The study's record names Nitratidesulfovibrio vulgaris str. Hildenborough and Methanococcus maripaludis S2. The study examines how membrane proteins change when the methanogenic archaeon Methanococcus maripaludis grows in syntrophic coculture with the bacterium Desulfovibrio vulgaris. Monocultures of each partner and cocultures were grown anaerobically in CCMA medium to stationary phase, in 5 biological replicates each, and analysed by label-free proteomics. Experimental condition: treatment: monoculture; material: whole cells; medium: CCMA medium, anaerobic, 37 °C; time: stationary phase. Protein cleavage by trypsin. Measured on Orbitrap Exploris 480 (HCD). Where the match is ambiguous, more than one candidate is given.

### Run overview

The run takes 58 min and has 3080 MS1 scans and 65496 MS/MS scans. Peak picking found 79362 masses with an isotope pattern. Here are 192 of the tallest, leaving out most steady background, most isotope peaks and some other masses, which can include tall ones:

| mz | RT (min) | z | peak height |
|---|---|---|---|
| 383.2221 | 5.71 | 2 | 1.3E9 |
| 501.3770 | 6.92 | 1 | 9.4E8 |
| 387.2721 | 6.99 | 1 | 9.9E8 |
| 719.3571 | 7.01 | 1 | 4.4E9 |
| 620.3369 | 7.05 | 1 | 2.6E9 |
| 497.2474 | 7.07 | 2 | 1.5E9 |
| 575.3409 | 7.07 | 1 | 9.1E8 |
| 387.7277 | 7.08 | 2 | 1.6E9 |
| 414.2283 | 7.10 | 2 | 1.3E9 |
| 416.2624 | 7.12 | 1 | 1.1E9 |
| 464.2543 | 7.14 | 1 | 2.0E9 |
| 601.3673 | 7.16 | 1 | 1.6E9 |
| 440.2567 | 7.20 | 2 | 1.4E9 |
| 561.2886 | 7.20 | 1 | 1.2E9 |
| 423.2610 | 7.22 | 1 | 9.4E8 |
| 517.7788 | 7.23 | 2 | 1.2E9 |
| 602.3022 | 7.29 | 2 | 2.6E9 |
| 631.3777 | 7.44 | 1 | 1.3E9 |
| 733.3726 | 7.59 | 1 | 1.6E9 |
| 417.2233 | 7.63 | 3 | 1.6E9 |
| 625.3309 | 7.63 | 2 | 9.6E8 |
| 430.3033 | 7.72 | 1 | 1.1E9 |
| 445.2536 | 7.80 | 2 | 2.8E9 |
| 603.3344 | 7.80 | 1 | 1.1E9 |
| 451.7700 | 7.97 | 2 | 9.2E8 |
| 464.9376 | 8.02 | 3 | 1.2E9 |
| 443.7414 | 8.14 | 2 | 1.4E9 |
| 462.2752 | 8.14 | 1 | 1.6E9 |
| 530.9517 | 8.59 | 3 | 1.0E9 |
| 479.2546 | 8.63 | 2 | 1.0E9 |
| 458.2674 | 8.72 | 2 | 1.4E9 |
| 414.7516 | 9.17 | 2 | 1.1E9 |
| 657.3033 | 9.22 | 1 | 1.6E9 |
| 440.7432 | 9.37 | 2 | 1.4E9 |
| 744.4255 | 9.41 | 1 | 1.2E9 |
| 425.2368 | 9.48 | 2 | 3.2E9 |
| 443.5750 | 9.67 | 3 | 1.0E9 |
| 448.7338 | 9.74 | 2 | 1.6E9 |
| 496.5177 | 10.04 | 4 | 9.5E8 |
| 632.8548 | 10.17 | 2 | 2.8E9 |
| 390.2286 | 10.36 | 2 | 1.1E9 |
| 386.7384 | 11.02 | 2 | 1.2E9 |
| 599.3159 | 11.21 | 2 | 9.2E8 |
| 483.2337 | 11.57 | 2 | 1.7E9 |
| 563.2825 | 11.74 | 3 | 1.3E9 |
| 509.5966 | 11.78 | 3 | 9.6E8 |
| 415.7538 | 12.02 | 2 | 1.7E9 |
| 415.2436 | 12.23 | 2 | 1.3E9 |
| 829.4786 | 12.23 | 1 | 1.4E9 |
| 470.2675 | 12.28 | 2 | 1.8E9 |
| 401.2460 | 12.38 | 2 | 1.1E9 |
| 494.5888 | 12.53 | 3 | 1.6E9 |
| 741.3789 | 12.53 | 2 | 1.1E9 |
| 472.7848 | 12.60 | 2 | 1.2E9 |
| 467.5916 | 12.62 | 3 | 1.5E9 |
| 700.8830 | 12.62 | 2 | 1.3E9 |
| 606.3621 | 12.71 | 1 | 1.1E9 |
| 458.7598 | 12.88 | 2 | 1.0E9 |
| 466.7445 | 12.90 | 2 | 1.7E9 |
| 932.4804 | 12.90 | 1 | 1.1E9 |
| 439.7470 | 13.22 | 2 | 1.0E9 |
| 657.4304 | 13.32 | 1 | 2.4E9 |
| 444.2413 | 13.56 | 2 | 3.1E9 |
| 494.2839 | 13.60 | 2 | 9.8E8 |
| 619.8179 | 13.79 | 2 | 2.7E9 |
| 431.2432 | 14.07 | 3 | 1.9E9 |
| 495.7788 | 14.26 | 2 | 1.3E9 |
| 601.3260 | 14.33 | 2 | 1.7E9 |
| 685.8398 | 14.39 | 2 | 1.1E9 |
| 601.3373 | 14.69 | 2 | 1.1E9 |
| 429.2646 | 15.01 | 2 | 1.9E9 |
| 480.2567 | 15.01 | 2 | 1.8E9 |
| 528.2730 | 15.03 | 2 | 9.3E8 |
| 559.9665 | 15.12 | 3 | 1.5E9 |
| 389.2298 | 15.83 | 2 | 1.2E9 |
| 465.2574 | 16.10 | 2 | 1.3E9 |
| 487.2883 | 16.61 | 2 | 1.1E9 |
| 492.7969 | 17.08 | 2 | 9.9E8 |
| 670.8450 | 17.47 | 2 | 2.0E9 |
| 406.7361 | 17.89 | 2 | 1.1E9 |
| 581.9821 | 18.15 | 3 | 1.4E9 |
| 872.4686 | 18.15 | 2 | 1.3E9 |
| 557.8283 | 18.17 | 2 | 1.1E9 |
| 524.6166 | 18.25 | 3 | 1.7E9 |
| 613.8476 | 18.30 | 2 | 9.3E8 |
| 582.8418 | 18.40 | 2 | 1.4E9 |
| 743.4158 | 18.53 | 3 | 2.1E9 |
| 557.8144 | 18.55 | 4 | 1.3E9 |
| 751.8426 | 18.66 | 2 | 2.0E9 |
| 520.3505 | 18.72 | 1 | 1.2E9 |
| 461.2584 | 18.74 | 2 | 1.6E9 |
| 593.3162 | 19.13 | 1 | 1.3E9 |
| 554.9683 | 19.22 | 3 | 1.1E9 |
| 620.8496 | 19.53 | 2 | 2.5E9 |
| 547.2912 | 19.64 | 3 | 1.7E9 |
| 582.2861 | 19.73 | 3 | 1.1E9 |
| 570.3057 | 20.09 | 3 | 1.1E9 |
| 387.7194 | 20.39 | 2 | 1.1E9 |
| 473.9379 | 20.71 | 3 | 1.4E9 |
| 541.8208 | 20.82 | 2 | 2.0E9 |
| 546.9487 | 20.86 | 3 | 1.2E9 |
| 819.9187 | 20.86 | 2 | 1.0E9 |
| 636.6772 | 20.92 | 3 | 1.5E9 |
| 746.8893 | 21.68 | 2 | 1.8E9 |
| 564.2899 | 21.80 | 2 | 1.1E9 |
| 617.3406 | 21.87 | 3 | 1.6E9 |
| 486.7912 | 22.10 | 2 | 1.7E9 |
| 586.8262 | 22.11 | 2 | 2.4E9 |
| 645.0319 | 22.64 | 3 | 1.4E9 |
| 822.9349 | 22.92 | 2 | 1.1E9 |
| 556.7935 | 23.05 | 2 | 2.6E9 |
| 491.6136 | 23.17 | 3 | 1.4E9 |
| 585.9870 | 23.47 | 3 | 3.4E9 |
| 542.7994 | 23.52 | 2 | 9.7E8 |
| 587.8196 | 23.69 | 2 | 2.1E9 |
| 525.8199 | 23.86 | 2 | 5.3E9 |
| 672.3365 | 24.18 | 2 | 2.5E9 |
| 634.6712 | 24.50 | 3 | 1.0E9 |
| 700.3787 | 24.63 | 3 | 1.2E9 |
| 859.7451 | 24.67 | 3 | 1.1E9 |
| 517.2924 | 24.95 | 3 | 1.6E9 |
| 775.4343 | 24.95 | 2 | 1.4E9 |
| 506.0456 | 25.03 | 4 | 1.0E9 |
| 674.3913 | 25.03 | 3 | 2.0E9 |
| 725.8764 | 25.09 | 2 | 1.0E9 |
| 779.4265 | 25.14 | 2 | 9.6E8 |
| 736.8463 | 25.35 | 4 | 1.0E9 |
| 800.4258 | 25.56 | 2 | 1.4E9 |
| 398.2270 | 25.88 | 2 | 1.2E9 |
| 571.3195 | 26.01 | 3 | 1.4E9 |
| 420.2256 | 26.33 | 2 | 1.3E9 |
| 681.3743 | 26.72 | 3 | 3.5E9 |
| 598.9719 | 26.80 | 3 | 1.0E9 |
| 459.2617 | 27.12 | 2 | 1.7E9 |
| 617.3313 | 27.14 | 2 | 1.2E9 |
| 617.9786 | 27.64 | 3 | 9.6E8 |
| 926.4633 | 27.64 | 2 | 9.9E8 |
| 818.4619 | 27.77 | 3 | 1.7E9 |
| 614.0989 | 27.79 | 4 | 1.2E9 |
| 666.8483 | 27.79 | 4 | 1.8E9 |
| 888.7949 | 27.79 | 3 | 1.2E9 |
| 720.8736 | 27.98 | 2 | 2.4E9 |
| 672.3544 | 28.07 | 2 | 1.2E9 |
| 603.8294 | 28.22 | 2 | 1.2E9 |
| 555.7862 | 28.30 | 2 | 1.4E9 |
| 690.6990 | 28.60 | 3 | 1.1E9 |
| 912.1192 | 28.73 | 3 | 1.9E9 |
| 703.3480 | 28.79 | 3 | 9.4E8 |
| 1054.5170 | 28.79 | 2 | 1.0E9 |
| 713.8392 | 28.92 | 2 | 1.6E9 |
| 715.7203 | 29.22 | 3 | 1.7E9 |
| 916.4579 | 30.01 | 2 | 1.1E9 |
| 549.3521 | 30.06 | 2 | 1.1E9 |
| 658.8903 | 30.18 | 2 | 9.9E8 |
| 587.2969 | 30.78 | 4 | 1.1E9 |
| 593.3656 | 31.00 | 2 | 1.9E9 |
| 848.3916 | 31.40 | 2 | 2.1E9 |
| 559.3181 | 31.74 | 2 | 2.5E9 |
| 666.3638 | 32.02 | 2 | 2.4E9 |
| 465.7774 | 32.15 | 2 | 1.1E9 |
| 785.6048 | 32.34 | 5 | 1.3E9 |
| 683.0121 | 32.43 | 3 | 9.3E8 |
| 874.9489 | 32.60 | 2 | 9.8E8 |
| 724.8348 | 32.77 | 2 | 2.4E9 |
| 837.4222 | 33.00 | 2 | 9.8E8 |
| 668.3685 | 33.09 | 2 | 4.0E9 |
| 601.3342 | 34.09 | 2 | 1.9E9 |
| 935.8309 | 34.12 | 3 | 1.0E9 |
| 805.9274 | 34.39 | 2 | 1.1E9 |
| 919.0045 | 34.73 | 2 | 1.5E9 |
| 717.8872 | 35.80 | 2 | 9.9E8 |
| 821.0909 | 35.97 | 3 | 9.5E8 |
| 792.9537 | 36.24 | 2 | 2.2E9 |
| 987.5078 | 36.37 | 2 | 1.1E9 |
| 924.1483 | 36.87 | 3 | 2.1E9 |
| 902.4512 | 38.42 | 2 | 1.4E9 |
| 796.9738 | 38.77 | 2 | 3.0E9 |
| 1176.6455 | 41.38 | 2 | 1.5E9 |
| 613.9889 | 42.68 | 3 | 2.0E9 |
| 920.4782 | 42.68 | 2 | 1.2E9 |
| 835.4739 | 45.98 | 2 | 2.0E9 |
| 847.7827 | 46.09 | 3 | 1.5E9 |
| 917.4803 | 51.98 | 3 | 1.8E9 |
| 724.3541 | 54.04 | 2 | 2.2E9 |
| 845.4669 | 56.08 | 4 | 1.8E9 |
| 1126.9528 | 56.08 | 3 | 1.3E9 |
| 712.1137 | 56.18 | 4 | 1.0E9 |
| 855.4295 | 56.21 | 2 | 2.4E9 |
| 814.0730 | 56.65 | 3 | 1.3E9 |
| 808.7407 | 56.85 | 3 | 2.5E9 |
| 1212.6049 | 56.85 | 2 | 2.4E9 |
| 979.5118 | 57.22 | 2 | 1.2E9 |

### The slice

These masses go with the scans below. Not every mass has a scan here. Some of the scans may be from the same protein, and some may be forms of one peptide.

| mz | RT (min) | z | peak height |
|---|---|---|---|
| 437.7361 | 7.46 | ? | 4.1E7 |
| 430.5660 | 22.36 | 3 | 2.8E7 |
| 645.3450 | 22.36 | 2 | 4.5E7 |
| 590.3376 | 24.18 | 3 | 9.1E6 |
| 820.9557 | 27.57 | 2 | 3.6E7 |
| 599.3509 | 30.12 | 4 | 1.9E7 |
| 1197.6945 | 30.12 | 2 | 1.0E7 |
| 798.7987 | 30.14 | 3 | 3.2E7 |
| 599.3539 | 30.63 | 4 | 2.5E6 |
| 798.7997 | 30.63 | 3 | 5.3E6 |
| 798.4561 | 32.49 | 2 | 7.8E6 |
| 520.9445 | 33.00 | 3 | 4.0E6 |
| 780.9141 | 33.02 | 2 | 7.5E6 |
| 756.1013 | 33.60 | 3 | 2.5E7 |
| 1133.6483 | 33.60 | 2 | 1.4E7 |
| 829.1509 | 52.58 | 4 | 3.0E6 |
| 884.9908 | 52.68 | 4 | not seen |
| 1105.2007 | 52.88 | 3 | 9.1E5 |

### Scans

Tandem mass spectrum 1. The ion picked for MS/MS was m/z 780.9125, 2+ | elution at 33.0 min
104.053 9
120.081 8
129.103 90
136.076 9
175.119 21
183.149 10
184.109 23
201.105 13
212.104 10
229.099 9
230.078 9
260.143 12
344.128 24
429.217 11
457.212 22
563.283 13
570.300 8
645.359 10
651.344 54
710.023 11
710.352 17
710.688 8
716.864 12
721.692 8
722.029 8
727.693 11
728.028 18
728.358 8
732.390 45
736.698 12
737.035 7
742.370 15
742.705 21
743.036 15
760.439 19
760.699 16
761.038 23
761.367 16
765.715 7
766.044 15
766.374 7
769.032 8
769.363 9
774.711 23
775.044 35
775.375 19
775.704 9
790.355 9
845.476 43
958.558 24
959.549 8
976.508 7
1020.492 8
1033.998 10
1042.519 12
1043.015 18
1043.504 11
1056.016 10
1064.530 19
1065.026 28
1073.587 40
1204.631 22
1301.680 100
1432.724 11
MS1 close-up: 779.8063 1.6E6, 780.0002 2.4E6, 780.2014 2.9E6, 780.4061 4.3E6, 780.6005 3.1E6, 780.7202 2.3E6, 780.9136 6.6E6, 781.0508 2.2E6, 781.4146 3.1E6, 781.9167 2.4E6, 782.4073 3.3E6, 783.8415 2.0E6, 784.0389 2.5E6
Best match: KMPMDIISLEVER - secure, 99%
Identified fragments: [(175.119, "y1"), (645.359, "y5"), (732.390, "y6"), (845.476, "y7"), (958.558, "y8"), (1073.587, "y9"), (1204.631, "y10"), (1301.680, "y11"), (651.344, "y11++"), (1432.724, "y12"), (716.864, "y12++"), (260.143, "b2"), (344.128, "int(PMD)"), (457.212, "int(PMDI)"), (570.300, "int(PMDII)"), (104.053, "M immonium")]

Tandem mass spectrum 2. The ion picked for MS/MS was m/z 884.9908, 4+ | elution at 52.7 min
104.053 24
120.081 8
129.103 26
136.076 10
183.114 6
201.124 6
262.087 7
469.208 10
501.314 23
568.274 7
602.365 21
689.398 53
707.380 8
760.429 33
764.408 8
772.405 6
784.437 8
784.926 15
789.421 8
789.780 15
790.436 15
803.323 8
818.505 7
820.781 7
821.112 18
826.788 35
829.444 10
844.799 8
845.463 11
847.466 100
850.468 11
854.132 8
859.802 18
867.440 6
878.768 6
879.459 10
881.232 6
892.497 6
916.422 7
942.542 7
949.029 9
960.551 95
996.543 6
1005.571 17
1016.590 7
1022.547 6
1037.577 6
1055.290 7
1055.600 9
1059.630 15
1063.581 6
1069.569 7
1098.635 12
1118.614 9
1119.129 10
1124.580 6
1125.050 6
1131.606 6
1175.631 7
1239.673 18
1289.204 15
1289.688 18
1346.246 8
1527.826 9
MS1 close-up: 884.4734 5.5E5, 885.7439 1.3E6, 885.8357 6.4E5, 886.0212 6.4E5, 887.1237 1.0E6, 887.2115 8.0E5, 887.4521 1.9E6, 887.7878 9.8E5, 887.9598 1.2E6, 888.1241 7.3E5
Best match: GGMEDAELLVKKAAELLKIPENQVLSASTGVIGR - probable, 90%
Identified fragments: [(501.314, "y5"), (602.365, "y6"), (689.398, "y7"), (760.429, "y8"), (847.466, "y9"), (960.551, "y10"), (1059.630, "y11"), (1527.826, "y15"), (764.408, "y15++"), (1016.590, "y29+++"), (803.323, "b8"), (916.422, "b9"), (707.380, "b14++"), (949.029, "b18++"), (1005.571, "b19++"), (1118.614, "b21++"), (1175.631, "b22++"), (1239.673, "b23++"), (826.788, "b23+++"), (1289.204, "b24++"), (859.802, "b24+++"), (829.444, "y9-H2O"), (942.542, "y10-H2O"), (183.114, "int(LS-H2O)"), (201.124, "int(LS)"), (469.208, "int(PENQ)"), (568.274, "int(PENQV)"), (104.053, "M immonium")]

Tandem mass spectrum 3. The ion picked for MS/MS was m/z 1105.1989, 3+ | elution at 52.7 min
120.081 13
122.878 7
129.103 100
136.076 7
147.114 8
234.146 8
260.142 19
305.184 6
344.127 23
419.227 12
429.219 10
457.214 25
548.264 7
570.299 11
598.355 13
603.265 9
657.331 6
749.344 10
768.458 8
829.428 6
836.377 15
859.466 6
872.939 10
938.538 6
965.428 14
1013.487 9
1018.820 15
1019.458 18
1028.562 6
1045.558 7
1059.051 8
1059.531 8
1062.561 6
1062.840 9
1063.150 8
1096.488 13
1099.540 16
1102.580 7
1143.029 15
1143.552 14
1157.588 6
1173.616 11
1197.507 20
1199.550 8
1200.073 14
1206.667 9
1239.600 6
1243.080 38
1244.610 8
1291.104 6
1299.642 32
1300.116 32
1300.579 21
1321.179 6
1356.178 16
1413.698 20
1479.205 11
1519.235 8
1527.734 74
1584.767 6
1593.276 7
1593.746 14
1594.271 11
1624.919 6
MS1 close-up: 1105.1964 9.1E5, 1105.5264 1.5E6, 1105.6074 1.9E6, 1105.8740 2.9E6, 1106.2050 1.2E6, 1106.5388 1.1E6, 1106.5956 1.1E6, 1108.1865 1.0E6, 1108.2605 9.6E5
Best match: KMPMDIISLEVERAFENITMESSNENASK - secure, 99%
Identified fragments: [(147.114, "y1"), (234.146, "y2"), (305.184, "y3"), (419.227, "y4"), (548.264, "y5"), (749.344, "y7"), (836.377, "y8"), (965.428, "y9"), (1197.507, "y11"), (1143.029, "y20++"), (1199.550, "y21++"), (1243.080, "y22++"), (1299.642, "y23++"), (1356.178, "y24++"), (1413.698, "y25++"), (1479.205, "y26++"), (1527.734, "y27++"), (1018.820, "y27+++"), (260.142, "b2"), (603.265, "b5"), (829.428, "b7"), (1059.051, "b18++"), (1239.600, "b21++"), (129.103, "y1-H2O"), (1291.104, "y23-NH3++"), (1519.235, "y27-NH3++"), (1099.540, "parent-NH3+++"), (344.127, "int(PMD)"), (457.214, "int(PMDI)"), (570.299, "int(PMDII)"), (657.331, "int(PMDIIS)"), (120.081, "F immonium")]

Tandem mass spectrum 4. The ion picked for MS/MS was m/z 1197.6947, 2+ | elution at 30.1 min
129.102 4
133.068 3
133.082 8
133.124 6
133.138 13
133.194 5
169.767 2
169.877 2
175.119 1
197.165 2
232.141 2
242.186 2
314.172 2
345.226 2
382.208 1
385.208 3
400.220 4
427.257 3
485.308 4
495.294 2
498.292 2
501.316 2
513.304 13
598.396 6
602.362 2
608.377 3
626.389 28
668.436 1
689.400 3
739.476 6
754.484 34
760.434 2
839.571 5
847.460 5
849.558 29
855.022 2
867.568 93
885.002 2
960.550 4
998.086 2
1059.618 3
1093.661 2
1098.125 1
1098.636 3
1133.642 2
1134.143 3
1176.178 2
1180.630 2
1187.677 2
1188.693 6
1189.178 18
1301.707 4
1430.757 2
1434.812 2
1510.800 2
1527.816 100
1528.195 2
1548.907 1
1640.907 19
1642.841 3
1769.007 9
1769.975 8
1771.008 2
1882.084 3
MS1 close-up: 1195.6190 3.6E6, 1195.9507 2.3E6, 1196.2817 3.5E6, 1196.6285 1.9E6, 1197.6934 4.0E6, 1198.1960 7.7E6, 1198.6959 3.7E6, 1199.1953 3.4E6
Compared with scan 2, this peptide measures about 1142.56 Da lighter. Shared peaks include scan 2's y5, y6, y7, y8, y9, y10, y11 and y15.
Best match: KAAELLKIPENQVLSASTGVIGR - secure, 99%
Identified fragments: [(175.119, "y1"), (232.141, "y2"), (345.226, "y3"), (501.316, "y5"), (602.362, "y6"), (689.400, "y7"), (760.434, "y8"), (847.460, "y9"), (960.550, "y10"), (1059.618, "y11"), (1187.677, "y12"), (1430.757, "y14"), (1527.816, "y15"), (1640.907, "y16"), (1769.007, "y17"), (885.002, "y17++"), (1882.084, "y18"), (998.086, "y19++"), (1098.125, "y21++"), (1133.642, "y22++"), (400.220, "b4"), (513.304, "b5"), (626.389, "b6"), (754.484, "b7"), (867.568, "b8"), (1093.661, "b10"), (1510.800, "y15-NH3"), (382.208, "b4-H2O"), (495.294, "b5-H2O"), (608.377, "b6-H2O"), (849.558, "b8-H2O"), (485.308, "a5"), (598.396, "a6"), (839.571, "a8"), (1188.693, "parent-H2O++"), (1189.178, "parent-NH3++"), (242.186, "int(LK)"), (314.172, "int(AEL)"), (385.208, "int(AAEL)"), (427.257, "int(AELL)"), (1098.636, "y21++ isotope"), (1134.143, "y22++ isotope")]

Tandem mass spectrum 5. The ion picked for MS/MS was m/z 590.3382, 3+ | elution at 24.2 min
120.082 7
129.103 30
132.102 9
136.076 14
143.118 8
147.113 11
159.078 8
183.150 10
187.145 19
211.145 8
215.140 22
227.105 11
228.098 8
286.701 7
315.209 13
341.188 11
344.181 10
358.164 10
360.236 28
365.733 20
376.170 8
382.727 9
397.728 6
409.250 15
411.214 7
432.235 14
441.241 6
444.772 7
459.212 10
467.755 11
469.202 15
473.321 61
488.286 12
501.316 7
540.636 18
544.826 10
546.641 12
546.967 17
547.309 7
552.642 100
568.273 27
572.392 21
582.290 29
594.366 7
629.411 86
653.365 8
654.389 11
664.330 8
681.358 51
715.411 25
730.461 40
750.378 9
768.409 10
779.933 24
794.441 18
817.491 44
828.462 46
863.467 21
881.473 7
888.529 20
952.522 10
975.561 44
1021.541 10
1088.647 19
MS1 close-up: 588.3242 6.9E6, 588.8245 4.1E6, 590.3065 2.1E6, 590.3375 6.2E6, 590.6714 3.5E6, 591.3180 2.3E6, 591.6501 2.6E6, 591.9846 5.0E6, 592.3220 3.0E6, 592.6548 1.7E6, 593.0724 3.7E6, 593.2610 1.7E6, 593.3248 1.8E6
Best match: IPENQVLSASTGVIGRK - secure, 99%
Identified fragments: [(147.113, "y1"), (360.236, "y3"), (473.321, "y4"), (572.392, "y5"), (286.701, "y5++"), (629.411, "y6"), (315.209, "y6++"), (730.461, "y7"), (365.733, "y7++"), (817.491, "y8"), (409.250, "y8++"), (888.529, "y9"), (444.772, "y9++"), (975.561, "y10"), (488.286, "y10++"), (1088.647, "y11"), (544.826, "y11++"), (594.366, "y12++"), (715.411, "y14++"), (779.933, "y15++"), (828.462, "y16++"), (552.642, "y16+++"), (211.145, "b2"), (582.290, "b5"), (681.358, "b6"), (794.441, "b7"), (881.473, "b8"), (129.103, "y1-H2O"), (664.330, "b6-NH3"), (863.467, "b8-H2O"), (1021.541, "b10-H2O"), (183.150, "a2"), (653.365, "a6"), (159.078, "int(SA)"), (227.105, "int(PE)"), (469.202, "int(PENQ)"), (568.273, "int(PENQV)")]

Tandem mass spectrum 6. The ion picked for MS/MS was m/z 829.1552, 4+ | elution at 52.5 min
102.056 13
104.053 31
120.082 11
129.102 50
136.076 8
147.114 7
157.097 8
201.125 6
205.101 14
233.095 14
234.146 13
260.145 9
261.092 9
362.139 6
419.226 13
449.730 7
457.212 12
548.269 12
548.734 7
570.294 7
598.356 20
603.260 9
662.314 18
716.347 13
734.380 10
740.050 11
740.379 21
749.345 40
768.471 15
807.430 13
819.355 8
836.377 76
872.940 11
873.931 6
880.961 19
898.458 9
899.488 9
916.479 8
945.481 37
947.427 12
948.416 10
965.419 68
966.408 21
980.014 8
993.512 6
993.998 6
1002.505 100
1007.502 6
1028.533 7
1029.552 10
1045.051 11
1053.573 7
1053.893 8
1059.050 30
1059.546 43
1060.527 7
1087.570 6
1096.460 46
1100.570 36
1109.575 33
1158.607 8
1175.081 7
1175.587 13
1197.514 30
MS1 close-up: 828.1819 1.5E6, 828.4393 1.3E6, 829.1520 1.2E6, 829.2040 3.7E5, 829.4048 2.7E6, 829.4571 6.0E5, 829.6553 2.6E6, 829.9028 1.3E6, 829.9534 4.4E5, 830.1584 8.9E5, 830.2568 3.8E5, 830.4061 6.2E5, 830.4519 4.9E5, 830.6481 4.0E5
The same neutral mass as scan 3, in a different charge state and at about the same time. The peaks in common include that scan's y1, y2, y4, y5, y7, y8, y9 and y11.
Best match: KMPMDIISLEVERAFENITMESSNENASK - secure, 99%
Identified fragments: [(147.114, "y1"), (234.146, "y2"), (419.226, "y4"), (548.269, "y5"), (662.314, "y6"), (749.345, "y7"), (836.377, "y8"), (965.419, "y9"), (1096.460, "y10"), (548.734, "y10++"), (1197.514, "y11"), (260.145, "b2"), (603.260, "b5"), (716.347, "b6"), (1029.552, "b9"), (807.430, "b14++"), (880.961, "b15++"), (945.481, "b16++"), (1002.505, "b17++"), (1059.050, "b18++"), (1109.575, "b19++"), (740.050, "b19+++"), (1175.081, "b20++"), (129.102, "y1-H2O"), (819.355, "y8-NH3"), (898.458, "b8-H2O"), (449.730, "b8-H2O++"), (993.998, "b17-NH3++"), (1100.570, "b19-H2O++"), (201.125, "int(IS)"), (205.101, "int(TM-CO)"), (233.095, "int(TM)"), (261.092, "int(ME)"), (362.139, "int(TME)"), (457.212, "int(PMDI)"), (570.294, "int(PMDII)"), (102.056, "E immonium"), (104.053, "M immonium"), (120.082, "F immonium"), (740.379, "b19+++ isotope"), (1059.546, "b18++ isotope"), (1175.587, "b20++ isotope")]

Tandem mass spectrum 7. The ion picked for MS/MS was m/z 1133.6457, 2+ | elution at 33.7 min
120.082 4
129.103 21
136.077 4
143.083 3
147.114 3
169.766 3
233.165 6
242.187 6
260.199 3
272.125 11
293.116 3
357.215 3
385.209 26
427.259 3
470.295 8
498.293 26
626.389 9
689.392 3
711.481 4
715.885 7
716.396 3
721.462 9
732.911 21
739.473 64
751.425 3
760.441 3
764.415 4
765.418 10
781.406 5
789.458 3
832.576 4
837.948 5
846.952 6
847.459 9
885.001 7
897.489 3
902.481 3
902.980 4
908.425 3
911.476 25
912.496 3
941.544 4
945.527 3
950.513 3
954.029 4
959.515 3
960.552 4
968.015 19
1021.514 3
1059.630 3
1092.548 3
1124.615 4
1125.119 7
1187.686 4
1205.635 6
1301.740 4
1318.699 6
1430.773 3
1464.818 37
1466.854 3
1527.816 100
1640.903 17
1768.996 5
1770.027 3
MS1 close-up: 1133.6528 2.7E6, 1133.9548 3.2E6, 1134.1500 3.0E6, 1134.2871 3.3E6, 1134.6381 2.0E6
Relative to scan 4, this peptide measures about 128.10 Da lighter. Shared peaks include that scan's y10, y11, y12, y14, y15, y16, y17 and y17++. Shifted by that mass: scan 4's b4 to 272.125 (b3 here), b5 to 385.209 (b4 here), b6 to 498.293 (b5 here), b7 to 626.389 (b6 here), b8 to 739.473 (b7 here).
Best match: AAELLKIPENQVLSASTGVIGR - secure, 99%
Identified fragments: [(689.392, "y7"), (760.441, "y8"), (847.459, "y9"), (960.552, "y10"), (1059.630, "y11"), (1187.686, "y12"), (1430.773, "y14"), (715.885, "y14++"), (1527.816, "y15"), (764.415, "y15++"), (1640.903, "y16"), (1768.996, "y17"), (885.001, "y17++"), (941.544, "y18++"), (143.083, "b2"), (272.125, "b3"), (385.209, "b4"), (498.293, "b5"), (626.389, "b6"), (739.473, "b7"), (789.458, "b15++"), (721.462, "b7-H2O"), (357.215, "a4"), (470.295, "a5"), (711.481, "a7"), (242.187, "int(LK)"), (427.259, "int(AELL)")]

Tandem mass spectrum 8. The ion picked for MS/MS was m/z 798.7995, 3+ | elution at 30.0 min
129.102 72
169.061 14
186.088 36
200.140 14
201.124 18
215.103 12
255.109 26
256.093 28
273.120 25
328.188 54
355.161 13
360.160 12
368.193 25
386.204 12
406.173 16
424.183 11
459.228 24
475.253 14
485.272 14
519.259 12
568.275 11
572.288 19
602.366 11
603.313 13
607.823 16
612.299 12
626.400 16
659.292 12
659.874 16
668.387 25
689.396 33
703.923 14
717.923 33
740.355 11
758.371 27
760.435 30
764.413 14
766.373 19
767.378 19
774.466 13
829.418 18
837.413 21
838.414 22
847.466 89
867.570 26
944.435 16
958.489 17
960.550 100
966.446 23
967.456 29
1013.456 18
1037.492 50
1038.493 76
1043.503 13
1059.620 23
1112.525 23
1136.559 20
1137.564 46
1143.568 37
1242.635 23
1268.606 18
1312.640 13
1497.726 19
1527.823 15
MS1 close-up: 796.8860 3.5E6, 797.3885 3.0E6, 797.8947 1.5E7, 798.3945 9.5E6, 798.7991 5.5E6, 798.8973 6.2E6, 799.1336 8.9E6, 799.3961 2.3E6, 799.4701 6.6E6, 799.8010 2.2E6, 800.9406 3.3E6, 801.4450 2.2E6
Same neutral mass as scan 4, at another charge and at about the same time. The peaks in common include that scan's b8, y6, y7, y8, y9, y10, y11 and y15.
Best match: KAAELLKIPENQVLSASTGVIGR - probable, 90%
Identified fragments: [(602.366, "y6"), (689.396, "y7"), (760.435, "y8"), (847.466, "y9"), (960.550, "y10"), (1059.620, "y11"), (1527.823, "y15"), (764.413, "y15++"), (200.140, "b2"), (867.570, "b8"), (668.387, "b12++"), (717.923, "b13++"), (774.466, "b14++"), (659.874, "b12-NH3++"), (568.275, "int(PENQV)")]
Another precursor seems to contribute: VDLMVAEAYQGDVGK, 2+, precursor 797.89. Ions: b2 215.103, b3 328.188, b4 459.228, y5 475.253, y6 603.313, y7 766.373, b8 829.418, y8 837.413, y10 1037.492, y11 1136.559

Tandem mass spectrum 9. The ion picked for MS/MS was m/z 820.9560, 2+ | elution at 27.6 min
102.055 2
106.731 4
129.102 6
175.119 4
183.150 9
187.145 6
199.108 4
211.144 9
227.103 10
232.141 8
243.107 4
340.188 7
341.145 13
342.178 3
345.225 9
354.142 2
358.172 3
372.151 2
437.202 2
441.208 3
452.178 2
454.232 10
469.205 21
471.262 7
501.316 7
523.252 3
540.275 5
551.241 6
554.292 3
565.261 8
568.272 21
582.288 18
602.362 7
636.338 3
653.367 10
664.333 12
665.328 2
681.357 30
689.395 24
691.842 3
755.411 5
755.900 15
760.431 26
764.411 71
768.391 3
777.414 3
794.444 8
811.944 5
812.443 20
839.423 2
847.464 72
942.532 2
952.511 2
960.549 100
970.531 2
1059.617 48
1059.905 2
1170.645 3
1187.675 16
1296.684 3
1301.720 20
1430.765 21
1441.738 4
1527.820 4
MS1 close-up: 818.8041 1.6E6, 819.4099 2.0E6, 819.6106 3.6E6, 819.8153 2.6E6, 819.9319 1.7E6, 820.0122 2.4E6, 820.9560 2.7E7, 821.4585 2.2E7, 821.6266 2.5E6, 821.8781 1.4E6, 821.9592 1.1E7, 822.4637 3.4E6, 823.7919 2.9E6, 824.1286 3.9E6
Relative to scan 5, this peptide measures about 128.10 Da lighter. The peaks in common include scan 5's b2, b5, b6 and b7. Shifted by that mass: scan 5's y3 to 232.141 (y2 here), y4 to 345.225 (y3 here), y6 to 501.316 (y5 here), y7 to 602.362 (y6 here), y8 to 689.395 (y7 here).
Best match: IPENQVLSASTGVIGR - secure, 99%
Identified fragments: [(175.119, "y1"), (232.141, "y2"), (345.225, "y3"), (501.316, "y5"), (602.362, "y6"), (689.395, "y7"), (760.431, "y8"), (847.464, "y9"), (960.549, "y10"), (1059.617, "y11"), (1187.675, "y12"), (1301.720, "y13"), (1430.765, "y14"), (1527.820, "y15"), (764.411, "y15++"), (211.144, "b2"), (340.188, "b3"), (454.232, "b4"), (582.288, "b5"), (681.357, "b6"), (794.444, "b7"), (952.511, "b9"), (1296.684, "b13"), (942.532, "y10-H2O"), (1170.645, "y12-NH3"), (755.411, "y15-H2O++"), (755.900, "y15-NH3++"), (437.202, "b4-NH3"), (565.261, "b5-NH3"), (664.333, "b6-NH3"), (777.414, "b7-NH3"), (183.150, "a2"), (554.292, "a5"), (653.367, "a6"), (811.944, "parent-H2O++"), (812.443, "parent-NH3++"), (199.108, "int(PE-CO)"), (227.103, "int(PE)"), (243.107, "int(NQ)"), (341.145, "int(PEN)"), (342.178, "int(NQV)"), (354.142, "int(ENQ-H2O)"), (372.151, "int(ENQ)"), (469.205, "int(PENQ)"), (568.272, "int(PENQV)"), (102.055, "E immonium")]

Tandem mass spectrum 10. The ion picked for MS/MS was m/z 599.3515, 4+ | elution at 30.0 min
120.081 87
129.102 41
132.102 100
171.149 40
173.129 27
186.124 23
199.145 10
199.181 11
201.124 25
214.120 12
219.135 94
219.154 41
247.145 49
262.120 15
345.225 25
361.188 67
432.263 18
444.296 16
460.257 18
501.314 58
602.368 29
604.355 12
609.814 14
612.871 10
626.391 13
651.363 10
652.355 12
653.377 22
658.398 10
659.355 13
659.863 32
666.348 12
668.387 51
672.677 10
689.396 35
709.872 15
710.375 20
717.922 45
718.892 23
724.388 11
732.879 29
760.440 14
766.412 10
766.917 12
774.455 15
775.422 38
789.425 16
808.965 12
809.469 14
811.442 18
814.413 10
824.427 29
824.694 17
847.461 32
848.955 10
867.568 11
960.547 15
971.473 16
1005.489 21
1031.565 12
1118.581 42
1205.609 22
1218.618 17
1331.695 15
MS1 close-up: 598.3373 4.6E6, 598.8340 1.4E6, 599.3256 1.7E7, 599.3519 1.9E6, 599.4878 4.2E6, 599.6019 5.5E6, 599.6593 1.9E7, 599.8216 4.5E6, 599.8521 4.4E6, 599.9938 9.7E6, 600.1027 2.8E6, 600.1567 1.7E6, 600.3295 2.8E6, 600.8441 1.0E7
The same neutral mass as scan 8, at another charge and at about the same time. The peaks in common include scan 8's b12++, b13++, b14++, y6, y7, y8, y9 and y10.
Best match: KAAELLKIPENQVLSASTGVIGR - secure, 99%
Identified fragments: [(345.225, "y3"), (444.296, "y4"), (501.314, "y5"), (602.368, "y6"), (689.396, "y7"), (760.440, "y8"), (847.461, "y9"), (960.547, "y10"), (651.363, "y13++"), (626.391, "b6"), (867.568, "b8"), (604.355, "b11++"), (668.387, "b12++"), (717.922, "b13++"), (774.455, "b14++"), (659.863, "b12-NH3++"), (808.965, "b15-H2O++"), (809.469, "b15-NH3++")]

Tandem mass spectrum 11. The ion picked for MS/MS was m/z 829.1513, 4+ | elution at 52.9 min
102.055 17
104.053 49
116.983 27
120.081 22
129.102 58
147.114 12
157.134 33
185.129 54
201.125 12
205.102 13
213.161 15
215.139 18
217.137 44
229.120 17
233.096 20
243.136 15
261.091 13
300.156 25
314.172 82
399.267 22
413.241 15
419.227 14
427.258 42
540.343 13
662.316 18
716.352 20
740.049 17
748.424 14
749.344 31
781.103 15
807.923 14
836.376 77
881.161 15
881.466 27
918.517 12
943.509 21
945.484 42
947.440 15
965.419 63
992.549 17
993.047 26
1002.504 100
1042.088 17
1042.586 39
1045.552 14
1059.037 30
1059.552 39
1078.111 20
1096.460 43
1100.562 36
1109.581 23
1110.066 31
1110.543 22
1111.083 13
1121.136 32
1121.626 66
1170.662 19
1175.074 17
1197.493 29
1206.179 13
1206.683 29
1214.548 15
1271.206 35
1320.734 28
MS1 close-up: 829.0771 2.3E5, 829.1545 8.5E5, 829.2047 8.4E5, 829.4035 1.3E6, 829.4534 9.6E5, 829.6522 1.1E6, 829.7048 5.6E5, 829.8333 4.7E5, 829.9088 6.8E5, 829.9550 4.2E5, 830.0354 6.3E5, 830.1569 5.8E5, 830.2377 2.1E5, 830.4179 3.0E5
The same neutral mass as scan 3, at another charge and at about the same time. Recurring here: that scan's b18++, y1, y4, y7, y8, y9 and y11.
Best match: KMPMDIISLEVERAFENITMESSNENASK - probable, 90%
Identified fragments: [(147.114, "y1"), (419.227, "y4"), (662.316, "y6"), (749.344, "y7"), (836.376, "y8"), (965.419, "y9"), (1096.460, "y10"), (1197.493, "y11"), (716.352, "b6"), (945.484, "b16++"), (1002.504, "b17++"), (1059.037, "b18++"), (1109.581, "b19++"), (740.049, "b19+++"), (1175.074, "b20++"), (129.102, "y1-H2O"), (1100.562, "b19-H2O++"), (102.055, "E immonium"), (104.053, "M immonium"), (120.081, "F immonium")]

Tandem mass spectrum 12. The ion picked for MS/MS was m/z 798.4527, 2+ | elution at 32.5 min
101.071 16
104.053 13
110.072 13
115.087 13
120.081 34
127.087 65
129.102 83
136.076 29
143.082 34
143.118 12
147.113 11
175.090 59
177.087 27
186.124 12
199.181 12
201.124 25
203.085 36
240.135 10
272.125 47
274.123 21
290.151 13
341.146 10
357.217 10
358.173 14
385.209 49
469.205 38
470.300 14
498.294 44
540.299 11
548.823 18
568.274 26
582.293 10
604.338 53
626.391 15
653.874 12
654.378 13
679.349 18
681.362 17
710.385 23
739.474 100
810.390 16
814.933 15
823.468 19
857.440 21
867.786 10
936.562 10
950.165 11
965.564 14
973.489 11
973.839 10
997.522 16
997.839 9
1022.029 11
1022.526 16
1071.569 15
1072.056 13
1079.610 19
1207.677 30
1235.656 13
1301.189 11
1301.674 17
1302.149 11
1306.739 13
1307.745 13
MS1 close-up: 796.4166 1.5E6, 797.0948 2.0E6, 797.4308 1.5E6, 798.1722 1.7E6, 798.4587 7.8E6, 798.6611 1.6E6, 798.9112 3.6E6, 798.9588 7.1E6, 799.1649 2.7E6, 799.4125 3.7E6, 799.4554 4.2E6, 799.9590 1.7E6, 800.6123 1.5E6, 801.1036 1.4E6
Compared with scan 7, this peptide measures about 670.39 Da lighter. Recurring here: that scan's b2, b3, b4, b5, b6 and b7. Shifted by that mass: scan 7's y15 to 857.440 (y8 here).
Best match: AAELLKIPENQVLSA - secure, 99%
Identified fragments: [(177.087, "y2"), (857.440, "y8"), (143.082, "b2"), (272.125, "b3"), (385.209, "b4"), (498.294, "b5"), (626.391, "b6"), (739.474, "b7"), (965.564, "b9"), (1079.610, "b10"), (1207.677, "b11"), (604.338, "b11++"), (1306.739, "b12"), (653.874, "b12++"), (654.378, "y12-NH3++"), (115.087, "a2"), (357.217, "a4"), (470.300, "a5"), (341.146, "int(PEN)"), (469.205, "int(PENQ)"), (568.274, "int(PENQV)"), (681.362, "int(PENQVL)"), (101.071, "Q immonium"), (1307.745, "b12 isotope")]

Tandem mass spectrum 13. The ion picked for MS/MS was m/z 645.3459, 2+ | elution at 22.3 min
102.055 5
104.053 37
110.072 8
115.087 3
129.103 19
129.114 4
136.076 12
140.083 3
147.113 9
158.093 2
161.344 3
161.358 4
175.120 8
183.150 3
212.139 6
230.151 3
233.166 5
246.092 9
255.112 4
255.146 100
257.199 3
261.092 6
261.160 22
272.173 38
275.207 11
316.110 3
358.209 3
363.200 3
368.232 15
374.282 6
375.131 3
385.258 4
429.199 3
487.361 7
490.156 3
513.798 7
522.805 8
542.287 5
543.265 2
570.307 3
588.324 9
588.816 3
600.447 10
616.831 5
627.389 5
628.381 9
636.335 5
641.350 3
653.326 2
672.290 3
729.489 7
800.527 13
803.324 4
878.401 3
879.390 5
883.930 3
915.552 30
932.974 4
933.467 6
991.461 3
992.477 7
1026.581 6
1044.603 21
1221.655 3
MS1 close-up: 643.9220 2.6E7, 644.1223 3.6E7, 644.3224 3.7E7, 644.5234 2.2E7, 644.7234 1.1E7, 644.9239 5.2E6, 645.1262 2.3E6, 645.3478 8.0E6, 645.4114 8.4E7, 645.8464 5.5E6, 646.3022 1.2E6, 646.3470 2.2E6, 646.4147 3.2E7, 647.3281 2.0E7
Best match: GGMEDAELLVKK - secure, 99%
Identified fragments: [(147.113, "y1"), (275.207, "y2"), (374.282, "y3"), (487.361, "y4"), (600.447, "y5"), (729.489, "y6"), (800.527, "y7"), (915.552, "y8"), (1044.603, "y9"), (522.805, "y9++"), (588.324, "y10++"), (616.831, "y11++"), (246.092, "b3"), (375.131, "b4"), (490.156, "b5"), (803.324, "b8"), (129.103, "y1-H2O"), (257.199, "y2-H2O"), (1026.581, "y9-H2O"), (513.798, "y9-H2O++"), (636.335, "parent-H2O++"), (429.199, "int(DAEL)"), (102.055, "E immonium"), (104.053, "M immonium")]

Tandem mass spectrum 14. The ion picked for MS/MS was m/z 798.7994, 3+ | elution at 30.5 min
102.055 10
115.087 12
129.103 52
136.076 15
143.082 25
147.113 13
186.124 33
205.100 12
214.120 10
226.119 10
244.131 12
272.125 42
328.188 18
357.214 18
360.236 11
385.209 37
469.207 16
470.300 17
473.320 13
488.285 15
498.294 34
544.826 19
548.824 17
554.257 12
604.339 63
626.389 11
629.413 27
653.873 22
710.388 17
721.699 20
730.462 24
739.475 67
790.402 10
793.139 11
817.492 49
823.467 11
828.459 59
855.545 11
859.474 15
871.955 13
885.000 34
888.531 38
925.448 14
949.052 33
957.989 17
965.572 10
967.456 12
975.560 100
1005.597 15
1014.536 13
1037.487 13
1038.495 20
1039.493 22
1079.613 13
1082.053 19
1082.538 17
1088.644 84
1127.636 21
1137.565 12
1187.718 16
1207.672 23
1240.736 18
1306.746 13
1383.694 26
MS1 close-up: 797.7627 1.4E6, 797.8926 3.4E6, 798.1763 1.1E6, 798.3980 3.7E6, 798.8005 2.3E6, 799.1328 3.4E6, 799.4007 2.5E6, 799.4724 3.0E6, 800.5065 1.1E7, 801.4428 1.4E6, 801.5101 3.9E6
Compared with scan 7, this peptide measures about 128.10 Da heavier. Recurring here: scan 7's b2, b3, b4, b5, b6 and b7. Moved by the same mass: scan 7's y7 to 817.492 (y8 here), y8 to 888.531 (y9 here), y9 to 975.560 (y10 here), y10 to 1088.644 (y11 here), y11 to 1187.718 (y12 here).
Best match: AAELLKIPENQVLSASTGVIGRK - secure, 99%
Identified fragments: [(147.113, "y1"), (360.236, "y3"), (473.320, "y4"), (629.413, "y6"), (730.462, "y7"), (817.492, "y8"), (888.531, "y9"), (975.560, "y10"), (488.285, "y10++"), (1088.644, "y11"), (544.826, "y11++"), (1187.718, "y12"), (828.459, "y16++"), (885.000, "y17++"), (949.052, "y18++"), (1005.597, "y19++"), (143.082, "b2"), (272.125, "b3"), (385.209, "b4"), (498.294, "b5"), (626.389, "b6"), (739.475, "b7"), (965.572, "b9"), (1079.613, "b10"), (1207.672, "b11"), (604.339, "b11++"), (1306.746, "b12"), (653.873, "b12++"), (129.103, "y1-H2O"), (115.087, "a2"), (244.131, "a3"), (357.214, "a4"), (470.300, "a5"), (469.207, "int(PENQ)"), (102.055, "E immonium")]

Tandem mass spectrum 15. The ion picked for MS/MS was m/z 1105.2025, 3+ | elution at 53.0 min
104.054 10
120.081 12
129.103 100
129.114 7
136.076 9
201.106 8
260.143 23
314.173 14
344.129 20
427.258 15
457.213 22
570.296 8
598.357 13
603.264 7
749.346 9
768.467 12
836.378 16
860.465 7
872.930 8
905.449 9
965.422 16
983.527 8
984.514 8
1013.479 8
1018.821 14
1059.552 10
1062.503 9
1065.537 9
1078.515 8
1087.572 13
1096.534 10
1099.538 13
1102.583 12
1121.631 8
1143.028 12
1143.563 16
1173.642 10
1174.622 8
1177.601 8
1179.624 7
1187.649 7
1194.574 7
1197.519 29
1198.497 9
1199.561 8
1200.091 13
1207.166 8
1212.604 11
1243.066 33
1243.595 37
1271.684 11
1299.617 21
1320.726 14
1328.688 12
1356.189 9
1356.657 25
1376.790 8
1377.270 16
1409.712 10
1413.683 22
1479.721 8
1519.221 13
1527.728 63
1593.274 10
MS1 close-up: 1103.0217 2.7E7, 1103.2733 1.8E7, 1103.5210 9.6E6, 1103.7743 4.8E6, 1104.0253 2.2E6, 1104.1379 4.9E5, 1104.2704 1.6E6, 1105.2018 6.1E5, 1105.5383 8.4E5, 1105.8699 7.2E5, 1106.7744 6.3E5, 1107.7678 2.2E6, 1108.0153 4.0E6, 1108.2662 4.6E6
Same neutral mass as scan 6, at another charge. Recurring here: scan 6's b2, b5, y7, y8, y9 and y11.
Best match: KMPMDIISLEVERAFENITMESSNENASK - probable, 90%
Identified fragments: [(749.346, "y7"), (836.378, "y8"), (965.422, "y9"), (1197.519, "y11"), (1078.515, "y19++"), (1143.028, "y20++"), (1199.561, "y21++"), (1243.066, "y22++"), (1299.617, "y23++"), (1356.189, "y24++"), (1413.683, "y25++"), (1527.728, "y27++"), (1018.821, "y27+++"), (1593.274, "y28++"), (1062.503, "y28+++"), (260.143, "b2"), (603.264, "b5"), (129.103, "y1-H2O"), (1519.221, "y27-NH3++"), (1099.538, "parent-NH3+++"), (344.129, "int(PMD)"), (457.213, "int(PMDI)"), (570.296, "int(PMDII)"), (104.054, "M immonium"), (120.081, "F immonium"), (129.114, "R immonium")]

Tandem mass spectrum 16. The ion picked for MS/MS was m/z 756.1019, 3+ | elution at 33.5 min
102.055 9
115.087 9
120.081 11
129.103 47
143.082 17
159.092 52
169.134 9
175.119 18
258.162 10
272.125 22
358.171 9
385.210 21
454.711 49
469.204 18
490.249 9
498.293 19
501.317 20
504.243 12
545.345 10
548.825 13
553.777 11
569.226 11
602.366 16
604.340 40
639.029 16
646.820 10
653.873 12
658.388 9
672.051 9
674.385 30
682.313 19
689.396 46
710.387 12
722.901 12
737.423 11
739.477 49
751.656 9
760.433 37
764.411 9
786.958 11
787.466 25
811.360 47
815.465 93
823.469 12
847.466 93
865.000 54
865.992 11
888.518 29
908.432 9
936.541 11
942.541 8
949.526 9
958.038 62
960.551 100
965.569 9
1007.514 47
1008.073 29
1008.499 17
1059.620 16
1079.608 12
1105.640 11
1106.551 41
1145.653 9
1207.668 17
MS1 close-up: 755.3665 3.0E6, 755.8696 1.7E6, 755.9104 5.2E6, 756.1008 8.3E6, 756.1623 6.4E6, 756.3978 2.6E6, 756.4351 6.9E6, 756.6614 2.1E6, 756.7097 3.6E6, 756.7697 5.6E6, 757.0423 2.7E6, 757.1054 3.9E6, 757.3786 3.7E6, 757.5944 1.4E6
Same neutral mass as scan 7, in a different charge state and at about the same time. The peaks in common include scan 7's b5, b7, y7, y8, y9, y10, y11 and y15++.
Best match: AAELLKIPENQVLSASTGVIGR - secure, 99%
Identified fragments: [(175.119, "y1"), (501.317, "y5"), (602.366, "y6"), (689.396, "y7"), (760.433, "y8"), (847.466, "y9"), (960.551, "y10"), (1059.620, "y11"), (764.411, "y15++"), (143.082, "b2"), (272.125, "b3"), (385.210, "b4"), (498.293, "b5"), (739.477, "b7"), (965.569, "b9"), (1079.608, "b10"), (1207.668, "b11"), (604.340, "b11++"), (653.873, "b12++"), (942.541, "y10-H2O"), (115.087, "a2"), (469.204, "int(PENQ)"), (102.055, "E immonium")]
Another precursor seems to contribute: SQSHEIEPVVWVGKEGIEKTIEEIKR, 4+, precursor 755.91. Ions: y4 545.345, y5 674.385, b6 682.313, y6 787.466, b7 811.360, y7 888.518, b10 1106.551, y9 1145.653

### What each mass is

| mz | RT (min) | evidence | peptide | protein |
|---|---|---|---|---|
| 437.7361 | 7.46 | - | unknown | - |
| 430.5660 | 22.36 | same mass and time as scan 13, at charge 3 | GGMEDAELLVKK | argJ |
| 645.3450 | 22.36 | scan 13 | GGMEDAELLVKK | argJ |
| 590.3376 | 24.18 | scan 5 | IPENQVLSASTGVIGRK | argJ |
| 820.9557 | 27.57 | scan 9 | IPENQVLSASTGVIGR | argJ |
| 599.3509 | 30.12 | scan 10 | KAAELLKIPENQVLSASTGVIGR | argJ |
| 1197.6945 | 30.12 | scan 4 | KAAELLKIPENQVLSASTGVIGR | argJ |
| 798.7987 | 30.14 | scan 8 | KAAELLKIPENQVLSASTGVIGR | argJ |
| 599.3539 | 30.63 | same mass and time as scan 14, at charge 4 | AAELLKIPENQVLSASTGVIGRK | argJ |
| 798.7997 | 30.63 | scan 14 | AAELLKIPENQVLSASTGVIGRK | argJ |
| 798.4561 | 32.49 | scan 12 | AAELLKIPENQVLSA | argJ |
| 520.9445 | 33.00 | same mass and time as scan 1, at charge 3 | KMPMDIISLEVER | argJ |
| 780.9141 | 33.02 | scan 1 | KMPMDIISLEVER | argJ |
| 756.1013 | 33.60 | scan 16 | AAELLKIPENQVLSASTGVIGR | argJ |
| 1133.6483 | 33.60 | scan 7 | AAELLKIPENQVLSASTGVIGR | argJ |
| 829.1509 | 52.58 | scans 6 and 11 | KMPMDIISLEVERAFENITMESSNENASK | argJ |
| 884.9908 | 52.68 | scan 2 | GGMEDAELLVKKAAELLKIPENQVLSASTGVIGR | argJ |
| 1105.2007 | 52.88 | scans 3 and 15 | KMPMDIISLEVERAFENITMESSNENASK | argJ |

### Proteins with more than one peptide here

- Scans 1, 2, 3, 4, 5, 6, 7, 8, 9, 10, 11, 12, 13, 14, 15 and 16: 10 peptides of Glutamate N-acetyltransferase (argJ, P62065). These scans cover residues 84-146 of its 408 residues.